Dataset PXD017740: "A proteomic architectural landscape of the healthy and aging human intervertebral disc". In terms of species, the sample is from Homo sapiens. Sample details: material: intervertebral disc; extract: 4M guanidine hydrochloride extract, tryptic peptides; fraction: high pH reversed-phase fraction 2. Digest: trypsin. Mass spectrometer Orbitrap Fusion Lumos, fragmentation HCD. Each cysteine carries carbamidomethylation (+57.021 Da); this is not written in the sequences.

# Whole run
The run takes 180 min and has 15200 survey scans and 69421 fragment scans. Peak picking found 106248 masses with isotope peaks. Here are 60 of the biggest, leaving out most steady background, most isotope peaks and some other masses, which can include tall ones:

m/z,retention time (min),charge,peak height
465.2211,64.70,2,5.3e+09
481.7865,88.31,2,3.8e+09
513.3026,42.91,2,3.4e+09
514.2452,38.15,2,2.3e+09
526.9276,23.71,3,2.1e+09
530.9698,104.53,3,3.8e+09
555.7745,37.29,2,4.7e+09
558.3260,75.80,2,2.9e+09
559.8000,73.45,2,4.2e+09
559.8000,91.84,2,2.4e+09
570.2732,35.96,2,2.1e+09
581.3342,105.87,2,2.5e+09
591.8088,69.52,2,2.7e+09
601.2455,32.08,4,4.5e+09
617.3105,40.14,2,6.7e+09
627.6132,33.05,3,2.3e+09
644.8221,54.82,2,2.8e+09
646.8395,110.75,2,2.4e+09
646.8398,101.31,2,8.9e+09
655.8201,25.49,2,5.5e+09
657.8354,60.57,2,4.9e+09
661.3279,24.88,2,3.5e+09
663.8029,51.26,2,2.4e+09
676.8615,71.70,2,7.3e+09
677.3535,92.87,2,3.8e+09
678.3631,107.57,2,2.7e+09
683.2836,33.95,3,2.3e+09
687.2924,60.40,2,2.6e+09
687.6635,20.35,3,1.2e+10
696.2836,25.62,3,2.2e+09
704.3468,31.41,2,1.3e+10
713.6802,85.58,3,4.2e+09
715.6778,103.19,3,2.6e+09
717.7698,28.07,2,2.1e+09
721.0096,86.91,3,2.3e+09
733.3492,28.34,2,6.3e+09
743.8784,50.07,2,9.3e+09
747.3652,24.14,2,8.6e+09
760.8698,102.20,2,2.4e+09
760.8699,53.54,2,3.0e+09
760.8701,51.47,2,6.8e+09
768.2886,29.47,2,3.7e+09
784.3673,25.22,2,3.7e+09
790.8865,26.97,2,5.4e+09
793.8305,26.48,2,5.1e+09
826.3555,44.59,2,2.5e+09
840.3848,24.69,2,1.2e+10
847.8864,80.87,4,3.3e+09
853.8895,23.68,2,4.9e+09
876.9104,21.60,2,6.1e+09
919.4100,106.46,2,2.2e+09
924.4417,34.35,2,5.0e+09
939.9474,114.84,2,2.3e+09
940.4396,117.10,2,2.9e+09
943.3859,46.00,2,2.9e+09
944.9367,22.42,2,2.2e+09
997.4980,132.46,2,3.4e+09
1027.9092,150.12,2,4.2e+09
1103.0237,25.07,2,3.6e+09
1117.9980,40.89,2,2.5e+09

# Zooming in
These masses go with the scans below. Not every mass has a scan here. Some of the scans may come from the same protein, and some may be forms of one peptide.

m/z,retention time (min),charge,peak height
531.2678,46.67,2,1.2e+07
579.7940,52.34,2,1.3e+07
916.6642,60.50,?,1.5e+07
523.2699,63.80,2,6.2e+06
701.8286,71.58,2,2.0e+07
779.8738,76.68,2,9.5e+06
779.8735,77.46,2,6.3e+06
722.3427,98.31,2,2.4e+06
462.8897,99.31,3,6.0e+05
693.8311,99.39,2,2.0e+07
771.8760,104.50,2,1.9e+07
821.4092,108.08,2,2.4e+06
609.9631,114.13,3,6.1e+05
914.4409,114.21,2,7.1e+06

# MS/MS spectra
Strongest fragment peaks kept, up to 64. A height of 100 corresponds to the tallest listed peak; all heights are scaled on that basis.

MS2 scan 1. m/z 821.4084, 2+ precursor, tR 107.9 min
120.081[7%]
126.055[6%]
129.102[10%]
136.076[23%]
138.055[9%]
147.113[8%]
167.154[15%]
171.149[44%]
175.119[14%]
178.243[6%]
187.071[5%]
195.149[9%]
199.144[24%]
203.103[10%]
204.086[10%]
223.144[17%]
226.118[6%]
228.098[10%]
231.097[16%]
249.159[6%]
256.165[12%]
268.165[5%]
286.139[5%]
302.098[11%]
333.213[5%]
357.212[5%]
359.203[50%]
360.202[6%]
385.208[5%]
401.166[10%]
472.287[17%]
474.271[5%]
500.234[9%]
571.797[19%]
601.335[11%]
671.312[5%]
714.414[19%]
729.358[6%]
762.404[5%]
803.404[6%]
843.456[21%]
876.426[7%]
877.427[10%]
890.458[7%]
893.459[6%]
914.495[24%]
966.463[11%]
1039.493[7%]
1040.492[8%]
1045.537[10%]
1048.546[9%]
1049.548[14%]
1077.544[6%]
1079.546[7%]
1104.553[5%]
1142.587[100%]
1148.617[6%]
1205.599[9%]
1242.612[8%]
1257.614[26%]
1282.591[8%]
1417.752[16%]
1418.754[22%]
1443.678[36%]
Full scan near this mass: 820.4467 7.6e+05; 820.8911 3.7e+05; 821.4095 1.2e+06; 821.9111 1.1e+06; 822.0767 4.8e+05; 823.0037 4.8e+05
Rank 1: VVGEDPMAELEIPSR
Reliability: 99%
From: Cartilage intermediate layer protein 1 (CILP, O75339)
Explained peaks:
- 175.119: y1
- 359.203: y3
- 472.287: y4
- 601.335: y5
- 714.414: y6
- 843.456: y7
- 914.495: y8
- 1045.537: y9
- 1142.587: y10
- 571.797: y10++
- 1257.614: y11
- 1443.678: y13
- 199.144: b2
- 256.165: b3
- 385.208: b4
- 500.234: b5
- 171.149: a2
- 357.212: a4
- 187.071: GE internal
- 286.139: VGE internal
- 302.098: GED internal
- 401.166: VGED internal

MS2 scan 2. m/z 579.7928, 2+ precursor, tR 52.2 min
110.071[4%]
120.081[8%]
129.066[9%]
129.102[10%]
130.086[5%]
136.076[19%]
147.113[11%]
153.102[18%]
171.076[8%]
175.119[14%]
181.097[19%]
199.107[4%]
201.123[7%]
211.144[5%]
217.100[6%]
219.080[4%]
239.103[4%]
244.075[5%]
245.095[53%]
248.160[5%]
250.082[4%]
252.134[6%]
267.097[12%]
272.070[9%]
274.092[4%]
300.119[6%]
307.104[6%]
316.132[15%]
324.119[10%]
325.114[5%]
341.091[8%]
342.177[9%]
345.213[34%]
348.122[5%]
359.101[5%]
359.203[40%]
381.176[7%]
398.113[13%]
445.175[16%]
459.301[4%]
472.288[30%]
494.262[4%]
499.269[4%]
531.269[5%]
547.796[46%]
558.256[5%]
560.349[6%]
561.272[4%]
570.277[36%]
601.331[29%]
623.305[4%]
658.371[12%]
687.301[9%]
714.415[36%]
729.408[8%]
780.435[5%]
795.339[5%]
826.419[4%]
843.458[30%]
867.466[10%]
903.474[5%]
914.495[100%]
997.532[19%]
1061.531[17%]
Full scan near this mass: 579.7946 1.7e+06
Compared with scan 1, the neutral mass is about 483.23 Da lighter. Shared peaks include scan 1's y1, y3, y4, y5, y6, y7 and y8.
Rank 1: PM[+15.9949]AELEIPSR
Reliability: 98%
From: Cartilage intermediate layer protein 1 (CILP, O75339)
Explained peaks:
- 175.119: y1
- 359.203: y3
- 472.288: y4
- 601.331: y5
- 714.415: y6
- 843.458: y7
- 914.495: y8
- 1061.531: y9
- 531.269: y9++
- 245.095: b2
- 316.132: b3
- 445.175: b4
- 558.256: b5
- 687.301: b6
- 342.177: y3-NH3
- 997.532: y9-CH4SO
- 499.269: y9-CH4SO++
- 181.097: b2-CH4SO
- 252.134: b3-CH4SO
- 381.176: b4-CH4SO
- 494.262: b5-CH4SO
- 623.305: b6-CH4SO
- 217.100: a2
- 547.796: precursor-CH4SO++
- 211.144: IP internal
- 219.080: M[+15.9949]A internal
- 348.122: M[+15.9949]AE internal

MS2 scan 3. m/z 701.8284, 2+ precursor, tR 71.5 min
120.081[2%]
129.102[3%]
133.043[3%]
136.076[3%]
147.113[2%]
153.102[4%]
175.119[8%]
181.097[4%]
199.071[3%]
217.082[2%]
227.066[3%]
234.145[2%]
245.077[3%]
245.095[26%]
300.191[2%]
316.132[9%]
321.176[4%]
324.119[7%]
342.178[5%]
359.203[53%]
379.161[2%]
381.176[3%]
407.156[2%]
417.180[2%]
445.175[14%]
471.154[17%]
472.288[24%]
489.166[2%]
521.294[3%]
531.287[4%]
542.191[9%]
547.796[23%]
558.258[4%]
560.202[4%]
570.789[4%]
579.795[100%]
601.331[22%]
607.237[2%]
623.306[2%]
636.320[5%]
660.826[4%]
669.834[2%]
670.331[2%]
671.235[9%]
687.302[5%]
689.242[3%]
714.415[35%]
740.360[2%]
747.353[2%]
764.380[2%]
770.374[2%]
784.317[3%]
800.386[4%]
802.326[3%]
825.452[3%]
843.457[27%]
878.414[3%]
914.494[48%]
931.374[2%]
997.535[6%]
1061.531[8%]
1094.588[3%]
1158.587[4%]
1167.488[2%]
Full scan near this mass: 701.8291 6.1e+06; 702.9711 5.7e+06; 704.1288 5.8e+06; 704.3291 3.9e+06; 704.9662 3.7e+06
Relative to scan 2, the neutral mass is about 244.07 Da heavier. The peaks in common include that scan's y1, y3, y4, y5, y6, y7, y8 and y9. Shifted by that mass: scan 2's b2 to 489.166 (b4 here), b3 to 560.202 (b5 here), b4 to 689.242 (b6 here), b5 to 802.326 (b7 here), b6 to 931.374 (b8 here).
Rank 1: EDPM[+15.9949]AELEIPSR
Reliability: 99%
From: Cartilage intermediate layer protein 1 (CILP, O75339)
Explained peaks:
- 175.119: y1
- 359.203: y3
- 472.288: y4
- 601.331: y5
- 714.415: y6
- 843.457: y7
- 914.494: y8
- 1061.531: y9
- 1158.587: y10
- 579.795: y10++
- 245.077: b2
- 489.166: b4
- 560.202: b5
- 689.242: b6
- 802.326: b7
- 931.374: b8
- 342.178: y3-NH3
- 825.452: y7-H2O
- 997.535: y9-CH4SO
- 1094.588: y10-CH4SO
- 547.796: y10-CH4SO++
- 570.789: y10-H2O++
- 227.066: b2-H2O
- 324.119: b3-H2O
- 471.154: b4-H2O
- 542.191: b5-H2O
- 671.235: b6-H2O
- 784.317: b7-H2O
- 217.082: a2
- 669.834: precursor-CH4SO++
- 245.095: PM[+15.9949] internal
- 316.132: PM[+15.9949]A internal
- 445.175: PM[+15.9949]AE internal
- 558.258: PM[+15.9949]AEL internal
- 687.302: PM[+15.9949]AELE internal
- 670.331: precursor-CH4SO++ 13C

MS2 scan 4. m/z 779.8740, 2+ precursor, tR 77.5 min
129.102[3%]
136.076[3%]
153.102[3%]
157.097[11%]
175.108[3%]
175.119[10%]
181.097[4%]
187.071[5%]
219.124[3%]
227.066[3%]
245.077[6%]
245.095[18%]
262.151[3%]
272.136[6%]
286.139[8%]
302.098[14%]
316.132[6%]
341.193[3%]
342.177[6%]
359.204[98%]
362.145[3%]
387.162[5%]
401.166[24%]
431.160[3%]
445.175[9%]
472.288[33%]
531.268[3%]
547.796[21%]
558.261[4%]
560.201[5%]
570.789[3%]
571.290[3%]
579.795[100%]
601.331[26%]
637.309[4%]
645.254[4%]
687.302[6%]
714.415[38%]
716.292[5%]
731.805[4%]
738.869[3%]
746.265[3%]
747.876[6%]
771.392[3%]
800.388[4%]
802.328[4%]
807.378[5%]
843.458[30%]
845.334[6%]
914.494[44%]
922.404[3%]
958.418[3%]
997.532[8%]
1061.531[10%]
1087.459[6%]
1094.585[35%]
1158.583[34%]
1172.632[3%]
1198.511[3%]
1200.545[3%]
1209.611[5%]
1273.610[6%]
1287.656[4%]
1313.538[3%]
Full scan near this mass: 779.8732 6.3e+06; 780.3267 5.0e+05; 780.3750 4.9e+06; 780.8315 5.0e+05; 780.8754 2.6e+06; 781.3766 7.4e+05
Compared with scan 3, the neutral mass is about 156.09 Da heavier. Recurring here: scan 3's y4, y5, y6, y7, y8, y9, y10 and y10++. Shifted by that mass: scan 3's b2 to 401.166 (b4 here), b4 to 645.254 (b6 here), b5 to 716.292 (b7 here), b6 to 845.334 (b8 here), b7 to 958.418 (b9 here).
Rank 1: VGEDPM[+15.9949]AELEIPSR
Reliability: 99%
From: Cartilage intermediate layer protein 1 (CILP, O75339)
Explained peaks:
- 175.119: y1
- 262.151: y2
- 359.204: y3
- 472.288: y4
- 601.331: y5
- 714.415: y6
- 843.458: y7
- 914.494: y8
- 1061.531: y9
- 531.268: y9++
- 1158.583: y10
- 579.795: y10++
- 1273.610: y11
- 637.309: y11++
- 157.097: b2
- 286.139: b3
- 401.166: b4
- 645.254: b6
- 716.292: b7
- 845.334: b8
- 958.418: b9
- 1087.459: b10
- 1200.545: b11
- 341.193: y3-H2O
- 342.177: y3-NH3
- 997.532: y9-CH4SO
- 1094.585: y10-CH4SO
- 547.796: y10-CH4SO++
- 570.789: y10-H2O++
- 1209.611: y11-CH4SO
- 129.102: a2
- 747.876: precursor-CH4SO++
- 187.071: GE internal
- 227.066: ED-H2O internal
- 245.077: ED internal
- 245.095: PM[+15.9949] internal
- 302.098: GED internal
- 316.132: PM[+15.9949]A internal
- 431.160: DPM[+15.9949]A internal
- 445.175: PM[+15.9949]AE internal
- 558.261: PM[+15.9949]AEL internal
- 687.302: PM[+15.9949]AELE internal
- 571.290: y10-H2O++ 13C

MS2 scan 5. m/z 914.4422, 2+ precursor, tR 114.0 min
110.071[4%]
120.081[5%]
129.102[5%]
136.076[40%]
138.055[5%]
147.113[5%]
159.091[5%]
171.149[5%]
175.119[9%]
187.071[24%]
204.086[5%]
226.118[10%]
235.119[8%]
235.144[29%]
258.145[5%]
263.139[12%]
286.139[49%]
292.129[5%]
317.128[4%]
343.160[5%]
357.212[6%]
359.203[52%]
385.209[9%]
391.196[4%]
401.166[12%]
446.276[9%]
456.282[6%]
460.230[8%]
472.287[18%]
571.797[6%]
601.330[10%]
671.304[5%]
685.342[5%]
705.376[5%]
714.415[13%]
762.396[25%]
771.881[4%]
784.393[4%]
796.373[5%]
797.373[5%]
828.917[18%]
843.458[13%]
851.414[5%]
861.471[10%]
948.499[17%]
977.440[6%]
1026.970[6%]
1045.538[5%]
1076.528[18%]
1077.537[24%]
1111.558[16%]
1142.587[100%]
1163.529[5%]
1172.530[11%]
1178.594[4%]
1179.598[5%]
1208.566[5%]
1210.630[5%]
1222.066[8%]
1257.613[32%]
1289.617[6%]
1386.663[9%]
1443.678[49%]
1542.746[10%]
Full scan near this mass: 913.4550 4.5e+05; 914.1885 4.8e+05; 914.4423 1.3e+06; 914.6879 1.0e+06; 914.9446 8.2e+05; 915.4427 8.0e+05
Against scan 1, the neutral mass is about 186.07 Da heavier. The peaks in common include scan 1's y5, y6, y7, y9, y10, y10++, y11 and y13. Shifted by that mass: that scan's b2 to 385.209 (b4 here).
Rank 1: GEVVGEDPMAELEIPSR
Reliability: 99%
From: Cartilage intermediate layer protein 1 (CILP, O75339)
Explained peaks:
- 175.119: y1
- 359.203: y3
- 472.287: y4
- 601.330: y5
- 714.415: y6
- 843.458: y7
- 1045.538: y9
- 1142.587: y10
- 571.797: y10++
- 1257.613: y11
- 1386.663: y12
- 1443.678: y13
- 1542.746: y14
- 771.881: y14++
- 187.071: b2
- 286.139: b3
- 385.209: b4
- 258.145: a3
- 357.212: a4
- 401.166: VGED internal
- 671.304: PMAELE internal

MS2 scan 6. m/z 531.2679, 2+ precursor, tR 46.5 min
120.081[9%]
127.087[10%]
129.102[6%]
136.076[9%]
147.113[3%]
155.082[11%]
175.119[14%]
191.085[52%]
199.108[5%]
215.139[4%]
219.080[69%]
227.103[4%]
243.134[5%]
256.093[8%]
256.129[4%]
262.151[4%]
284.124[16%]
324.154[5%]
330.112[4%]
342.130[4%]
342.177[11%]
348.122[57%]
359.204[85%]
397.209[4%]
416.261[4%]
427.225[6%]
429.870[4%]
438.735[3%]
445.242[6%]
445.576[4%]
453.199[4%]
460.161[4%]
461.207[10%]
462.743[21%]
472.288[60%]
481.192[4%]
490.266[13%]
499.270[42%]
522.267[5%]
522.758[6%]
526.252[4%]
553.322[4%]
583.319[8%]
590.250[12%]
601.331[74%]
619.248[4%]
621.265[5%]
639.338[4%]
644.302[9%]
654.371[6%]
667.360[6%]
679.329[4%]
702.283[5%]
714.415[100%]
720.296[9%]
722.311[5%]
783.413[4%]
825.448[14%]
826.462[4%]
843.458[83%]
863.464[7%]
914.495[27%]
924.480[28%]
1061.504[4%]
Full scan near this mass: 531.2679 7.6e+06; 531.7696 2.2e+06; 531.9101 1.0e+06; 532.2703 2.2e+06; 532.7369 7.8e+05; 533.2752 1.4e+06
Relative to scan 2, the neutral mass is about 97.05 Da lighter. Shared peaks include scan 2's y1, y3, y4, y5, y6, y7 and y8. Moved by the same mass: scan 2's b3 to 219.080 (b2 here), b4 to 348.122 (b3 here), b5 to 461.207 (b4 here), b6 to 590.250 (b5 here).
Rank 1: M[+15.9949]AELEIPSR
Reliability: 99%
From: Cartilage intermediate layer protein 1 (CILP, O75339)
Explained peaks:
- 175.119: y1
- 262.151: y2
- 359.204: y3
- 472.288: y4
- 601.331: y5
- 714.415: y6
- 843.458: y7
- 914.495: y8
- 219.080: b2
- 348.122: b3
- 461.207: b4
- 590.250: b5
- 342.177: y3-NH3
- 583.319: y5-H2O
- 825.448: y7-H2O
- 155.082: b2-CH4SO
- 284.124: b3-CH4SO
- 330.112: b3-H2O
- 397.209: b4-CH4SO
- 526.252: b5-CH4SO
- 639.338: b6-CH4SO
- 191.085: a2
- 499.270: precursor-CH4SO++
- 522.267: precursor-H2O++
- 522.758: precursor-NH3++
- 215.139: EL-CO internal
- 243.134: EL internal

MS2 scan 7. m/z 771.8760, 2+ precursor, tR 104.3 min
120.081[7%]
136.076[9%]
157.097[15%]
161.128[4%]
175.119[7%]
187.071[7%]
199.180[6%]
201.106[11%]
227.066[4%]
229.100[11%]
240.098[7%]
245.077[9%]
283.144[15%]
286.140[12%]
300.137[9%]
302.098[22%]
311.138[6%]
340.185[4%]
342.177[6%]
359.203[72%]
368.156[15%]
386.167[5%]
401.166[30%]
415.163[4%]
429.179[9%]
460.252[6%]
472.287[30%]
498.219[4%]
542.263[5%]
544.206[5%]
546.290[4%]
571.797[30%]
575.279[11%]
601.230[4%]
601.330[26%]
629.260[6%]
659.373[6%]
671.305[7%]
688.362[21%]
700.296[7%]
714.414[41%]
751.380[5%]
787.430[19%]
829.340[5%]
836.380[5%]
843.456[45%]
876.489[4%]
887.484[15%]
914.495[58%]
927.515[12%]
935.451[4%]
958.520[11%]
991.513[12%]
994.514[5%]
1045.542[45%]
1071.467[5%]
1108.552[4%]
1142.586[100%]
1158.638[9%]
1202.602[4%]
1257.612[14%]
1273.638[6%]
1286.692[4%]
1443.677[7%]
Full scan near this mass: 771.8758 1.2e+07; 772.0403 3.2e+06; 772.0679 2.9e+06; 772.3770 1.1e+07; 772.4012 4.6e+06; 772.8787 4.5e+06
Against scan 4, the neutral mass is about 16.00 Da lighter. Recurring here: scan 4's b4, y1, y3, y4, y5, y6, y7 and y8. Shifted by that mass: that scan's b6 to 629.260, b7 to 700.296, b8 to 829.340, b10 to 1071.467, y9 to 1045.542.
Rank 1: VGEDPMAELEIPSR
Reliability: 99%
From: Cartilage intermediate layer protein 1 (CILP, O75339)
Explained peaks:
- 175.119: y1
- 359.203: y3
- 472.287: y4
- 601.330: y5
- 714.414: y6
- 843.456: y7
- 914.495: y8
- 1045.542: y9
- 1142.586: y10
- 571.797: y10++
- 1257.612: y11
- 1443.677: y13
- 157.097: b2
- 286.140: b3
- 401.166: b4
- 498.219: b5
- 629.260: b6
- 700.296: b7
- 829.340: b8
- 1071.467: b10
- 342.177: y3-NH3
- 187.071: GE internal
- 201.106: PM-CO internal
- 227.066: ED-H2O internal
- 229.100: PM internal
- 245.077: ED internal
- 300.137: PMA internal
- 302.098: GED internal
- 340.185: EIP internal
- 415.163: DPMA internal
- 429.179: PMAE internal
- 542.263: PMAEL internal
- 671.305: PMAELE internal

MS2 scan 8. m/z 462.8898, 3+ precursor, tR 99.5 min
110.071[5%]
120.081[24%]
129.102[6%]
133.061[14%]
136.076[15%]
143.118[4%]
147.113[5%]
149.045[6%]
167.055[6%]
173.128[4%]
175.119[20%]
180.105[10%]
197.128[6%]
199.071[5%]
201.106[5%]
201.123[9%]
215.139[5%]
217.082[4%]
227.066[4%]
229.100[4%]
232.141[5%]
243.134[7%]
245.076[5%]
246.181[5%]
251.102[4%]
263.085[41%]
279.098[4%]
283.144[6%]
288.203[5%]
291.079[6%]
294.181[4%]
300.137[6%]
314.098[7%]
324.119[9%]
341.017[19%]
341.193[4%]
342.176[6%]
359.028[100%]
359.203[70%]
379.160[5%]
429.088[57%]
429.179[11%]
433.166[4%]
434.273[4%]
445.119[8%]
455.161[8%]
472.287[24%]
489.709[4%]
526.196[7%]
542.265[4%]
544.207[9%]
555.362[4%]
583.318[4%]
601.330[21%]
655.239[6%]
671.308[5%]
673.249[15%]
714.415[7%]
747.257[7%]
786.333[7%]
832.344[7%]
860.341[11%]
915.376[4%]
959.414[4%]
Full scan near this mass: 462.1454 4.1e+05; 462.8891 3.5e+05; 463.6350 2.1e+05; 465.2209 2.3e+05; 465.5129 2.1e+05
Relative to scan 3, this peptide measures about 15.99 Da lighter. Recurring here: scan 3's b2, y1, y3, y4, y5 and y6. Moved by the same mass: that scan's b5 to 544.207, b6 to 673.249, b7 to 786.333, b8 to 915.376.
Rank 1: EDPMAELEIPSR
Reliability: 99%
From: Cartilage intermediate layer protein 1 (CILP, O75339)
Explained peaks:
- 175.119: y1
- 359.203: y3
- 180.105: y3++
- 472.287: y4
- 601.330: y5
- 714.415: y6
- 245.076: b2
- 544.207: b5
- 673.249: b6
- 786.333: b7
- 915.376: b8
- 341.193: y3-H2O
- 342.176: y3-NH3
- 583.318: y5-H2O
- 227.066: b2-H2O
- 324.119: b3-H2O
- 455.161: b4-H2O
- 526.196: b5-H2O
- 655.239: b6-H2O
- 217.082: a2
- 300.137: PMA internal
- 429.179: PMAE internal
- 542.265: PMAEL internal
- 671.308: PMAELE internal

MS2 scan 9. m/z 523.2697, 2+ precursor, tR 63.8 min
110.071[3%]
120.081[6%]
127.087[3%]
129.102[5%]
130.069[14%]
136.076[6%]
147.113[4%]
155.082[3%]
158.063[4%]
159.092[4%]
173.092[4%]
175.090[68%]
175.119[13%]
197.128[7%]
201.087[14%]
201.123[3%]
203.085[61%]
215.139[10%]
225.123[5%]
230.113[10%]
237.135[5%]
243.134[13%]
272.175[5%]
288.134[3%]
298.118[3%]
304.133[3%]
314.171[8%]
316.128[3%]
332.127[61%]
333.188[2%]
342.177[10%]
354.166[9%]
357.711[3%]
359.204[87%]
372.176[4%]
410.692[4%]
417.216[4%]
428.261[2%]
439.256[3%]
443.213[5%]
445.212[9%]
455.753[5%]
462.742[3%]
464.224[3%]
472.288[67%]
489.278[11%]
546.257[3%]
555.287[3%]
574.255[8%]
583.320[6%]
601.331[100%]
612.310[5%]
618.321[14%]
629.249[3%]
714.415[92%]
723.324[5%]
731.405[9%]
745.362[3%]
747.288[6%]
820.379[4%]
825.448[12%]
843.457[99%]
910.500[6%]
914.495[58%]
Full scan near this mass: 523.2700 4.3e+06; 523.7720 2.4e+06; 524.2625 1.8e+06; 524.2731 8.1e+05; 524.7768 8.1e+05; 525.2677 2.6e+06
Compared with scan 6, this peptide measures about 16.00 Da lighter. Shared peaks include that scan's y1, y3, y4, y5, y6, y7 and y8. Moved by the same mass: that scan's b2 to 203.085, b3 to 332.127, b4 to 445.212, b5 to 574.255.
Rank 1: MAELEIPSR
Reliability: 99%
From: Cartilage intermediate layer protein 1 (CILP, O75339)
Explained peaks:
- 175.119: y1
- 359.204: y3
- 472.288: y4
- 601.331: y5
- 714.415: y6
- 357.711: y6++
- 843.457: y7
- 914.495: y8
- 203.085: b2
- 332.127: b3
- 445.212: b4
- 574.255: b5
- 342.177: y3-NH3
- 583.320: y5-H2O
- 825.448: y7-H2O
- 175.090: a2
- 304.133: a3
- 417.216: a4
- 546.257: a5
- 173.092: AE-CO internal
- 201.087: AE internal
- 215.139: EL-CO internal
- 225.123: EL-H2O internal
- 243.134: EL internal
- 314.171: AEL internal
- 354.166: ELE-H2O internal
- 372.176: ELE internal
- 443.213: AELE internal

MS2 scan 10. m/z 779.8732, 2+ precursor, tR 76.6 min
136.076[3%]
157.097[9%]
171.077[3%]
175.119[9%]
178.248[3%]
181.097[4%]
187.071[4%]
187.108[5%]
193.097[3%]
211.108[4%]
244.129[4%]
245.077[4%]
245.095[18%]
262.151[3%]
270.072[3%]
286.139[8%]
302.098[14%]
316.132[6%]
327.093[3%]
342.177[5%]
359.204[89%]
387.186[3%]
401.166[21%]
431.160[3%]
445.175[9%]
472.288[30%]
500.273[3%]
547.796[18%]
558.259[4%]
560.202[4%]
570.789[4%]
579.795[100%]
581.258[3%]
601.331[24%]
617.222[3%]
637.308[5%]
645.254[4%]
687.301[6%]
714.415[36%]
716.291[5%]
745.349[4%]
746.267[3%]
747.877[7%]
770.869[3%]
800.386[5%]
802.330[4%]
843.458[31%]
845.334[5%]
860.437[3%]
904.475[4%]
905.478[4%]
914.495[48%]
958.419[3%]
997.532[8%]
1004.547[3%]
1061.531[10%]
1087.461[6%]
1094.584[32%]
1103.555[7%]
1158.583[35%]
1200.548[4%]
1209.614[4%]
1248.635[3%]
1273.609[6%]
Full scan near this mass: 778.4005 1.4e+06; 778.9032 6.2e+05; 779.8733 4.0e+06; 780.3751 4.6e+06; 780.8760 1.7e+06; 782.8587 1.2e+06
Same precursor as scan 4. Shared peaks include that scan's y6, y7, y8, y9, y10, y10++, y11 and y11++.
Rank 1: VGEDPM[+15.9949]AELEIPSR
Reliability: 98%
From: Cartilage intermediate layer protein 1 (CILP, O75339)
Explained peaks:
- 175.119: y1
- 262.151: y2
- 359.204: y3
- 472.288: y4
- 601.331: y5
- 714.415: y6
- 843.458: y7
- 914.495: y8
- 1061.531: y9
- 1158.583: y10
- 579.795: y10++
- 1273.609: y11
- 637.308: y11++
- 157.097: b2
- 286.139: b3
- 401.166: b4
- 645.254: b6
- 716.291: b7
- 845.334: b8
- 958.419: b9
- 1087.461: b10
- 1200.548: b11
- 342.177: y3-NH3
- 997.532: y9-CH4SO
- 1094.584: y10-CH4SO
- 547.796: y10-CH4SO++
- 570.789: y10-H2O++
- 1209.614: y11-CH4SO
- 581.258: b6-CH4SO
- 747.877: precursor-CH4SO++
- 770.869: precursor-H2O++
- 187.071: GE internal
- 245.077: ED internal
- 245.095: PM[+15.9949] internal
- 302.098: GED internal
- 316.132: PM[+15.9949]A internal
- 431.160: DPM[+15.9949]A internal
- 445.175: PM[+15.9949]AE internal
- 558.259: PM[+15.9949]AEL internal
- 687.301: PM[+15.9949]AELE internal

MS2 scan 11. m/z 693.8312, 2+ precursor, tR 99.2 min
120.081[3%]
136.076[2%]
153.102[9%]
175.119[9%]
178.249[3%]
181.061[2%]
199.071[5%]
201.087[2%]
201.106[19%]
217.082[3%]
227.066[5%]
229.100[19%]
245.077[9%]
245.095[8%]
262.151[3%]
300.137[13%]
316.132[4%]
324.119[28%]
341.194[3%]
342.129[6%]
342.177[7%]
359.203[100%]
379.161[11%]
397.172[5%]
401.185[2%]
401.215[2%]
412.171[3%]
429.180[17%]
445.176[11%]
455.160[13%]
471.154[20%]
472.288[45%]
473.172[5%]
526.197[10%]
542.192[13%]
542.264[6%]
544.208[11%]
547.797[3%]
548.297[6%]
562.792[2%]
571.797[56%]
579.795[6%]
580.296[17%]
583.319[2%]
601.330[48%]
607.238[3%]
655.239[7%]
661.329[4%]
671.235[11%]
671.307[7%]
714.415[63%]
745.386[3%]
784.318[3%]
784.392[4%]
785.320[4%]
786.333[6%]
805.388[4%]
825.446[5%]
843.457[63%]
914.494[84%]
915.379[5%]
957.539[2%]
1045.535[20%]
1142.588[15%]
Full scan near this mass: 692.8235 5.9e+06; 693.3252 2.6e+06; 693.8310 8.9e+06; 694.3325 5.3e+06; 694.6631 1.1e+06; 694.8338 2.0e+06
The same neutral mass as scan 8, at another charge and at about the same time. Shared peaks include scan 8's b5, b7, b8, y1, y3, y4, y5 and y6.
Rank 1: EDPMAELEIPSR
Reliability: 99%
From: Cartilage intermediate layer protein 1 (CILP, O75339)
Explained peaks:
- 175.119: y1
- 262.151: y2
- 359.203: y3
- 472.288: y4
- 601.330: y5
- 714.415: y6
- 843.457: y7
- 914.494: y8
- 1045.535: y9
- 1142.588: y10
- 571.797: y10++
- 245.077: b2
- 342.129: b3
- 473.172: b4
- 544.208: b5
- 786.333: b7
- 915.379: b8
- 341.194: y3-H2O
- 342.177: y3-NH3
- 583.319: y5-H2O
- 825.446: y7-H2O
- 562.792: y10-H2O++
- 227.066: b2-H2O
- 324.119: b3-H2O
- 455.160: b4-H2O
- 526.197: b5-H2O
- 655.239: b6-H2O
- 217.082: a2
- 445.176: a4
- 201.087: AE internal
- 201.106: PM-CO internal
- 229.100: PM internal
- 300.137: PMA internal
- 429.180: PMAE internal
- 542.264: PMAEL internal
- 671.307: PMAELE internal

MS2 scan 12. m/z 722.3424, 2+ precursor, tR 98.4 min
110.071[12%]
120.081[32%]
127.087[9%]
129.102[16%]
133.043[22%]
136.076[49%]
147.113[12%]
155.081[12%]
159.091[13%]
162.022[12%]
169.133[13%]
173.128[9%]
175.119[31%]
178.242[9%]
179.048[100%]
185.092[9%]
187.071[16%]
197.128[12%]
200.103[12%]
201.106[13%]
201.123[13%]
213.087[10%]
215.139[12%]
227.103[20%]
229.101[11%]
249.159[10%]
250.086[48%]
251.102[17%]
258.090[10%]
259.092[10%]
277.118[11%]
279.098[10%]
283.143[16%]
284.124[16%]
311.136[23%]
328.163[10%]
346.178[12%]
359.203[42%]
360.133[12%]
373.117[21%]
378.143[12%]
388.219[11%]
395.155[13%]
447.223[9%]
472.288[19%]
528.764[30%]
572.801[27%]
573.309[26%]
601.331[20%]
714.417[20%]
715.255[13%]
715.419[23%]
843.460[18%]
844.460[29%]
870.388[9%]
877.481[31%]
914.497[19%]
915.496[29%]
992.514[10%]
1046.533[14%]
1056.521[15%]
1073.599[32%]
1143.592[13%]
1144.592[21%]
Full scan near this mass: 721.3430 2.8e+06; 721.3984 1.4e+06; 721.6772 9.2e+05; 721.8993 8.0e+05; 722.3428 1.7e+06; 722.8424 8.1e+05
Compared with scan 11, this peptide measures about 57.02 Da heavier. The peaks in common include scan 11's y1, y3, y4, y5, y6, y7 and y8.
Rank 1: GEDPMAELEIPSR
Reliability: 99%
From: Cartilage intermediate layer protein 1 (CILP, O75339)
Explained peaks:
- 175.119: y1
- 359.203: y3
- 472.288: y4
- 601.331: y5
- 714.417: y6
- 843.460: y7
- 914.497: y8
- 187.071: b2

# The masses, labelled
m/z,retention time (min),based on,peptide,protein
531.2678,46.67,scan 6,M[+15.9949]AELEIPSR,CILP
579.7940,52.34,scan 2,PM[+15.9949]AELEIPSR,CILP
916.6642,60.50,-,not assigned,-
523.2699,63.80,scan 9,MAELEIPSR,CILP
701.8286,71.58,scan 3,EDPM[+15.9949]AELEIPSR,CILP
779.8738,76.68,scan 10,VGEDPM[+15.9949]AELEIPSR,CILP
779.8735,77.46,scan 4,VGEDPM[+15.9949]AELEIPSR,CILP
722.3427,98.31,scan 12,GEDPMAELEIPSR,CILP
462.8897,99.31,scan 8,EDPMAELEIPSR,CILP
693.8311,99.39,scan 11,EDPMAELEIPSR,CILP
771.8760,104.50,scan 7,VGEDPMAELEIPSR,CILP
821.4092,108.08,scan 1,VVGEDPMAELEIPSR,CILP
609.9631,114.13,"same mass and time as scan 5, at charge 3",GEVVGEDPMAELEIPSR,CILP
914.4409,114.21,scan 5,GEVVGEDPMAELEIPSR,CILP

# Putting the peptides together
- Scans 1, 2, 3, 4, 5, 6, 7, 8, 9, 10, 11 and 12: 7 peptides of Cartilage intermediate layer protein 1 (CILP, O75339). These scans cover residues 590-606 of its 1184 residues.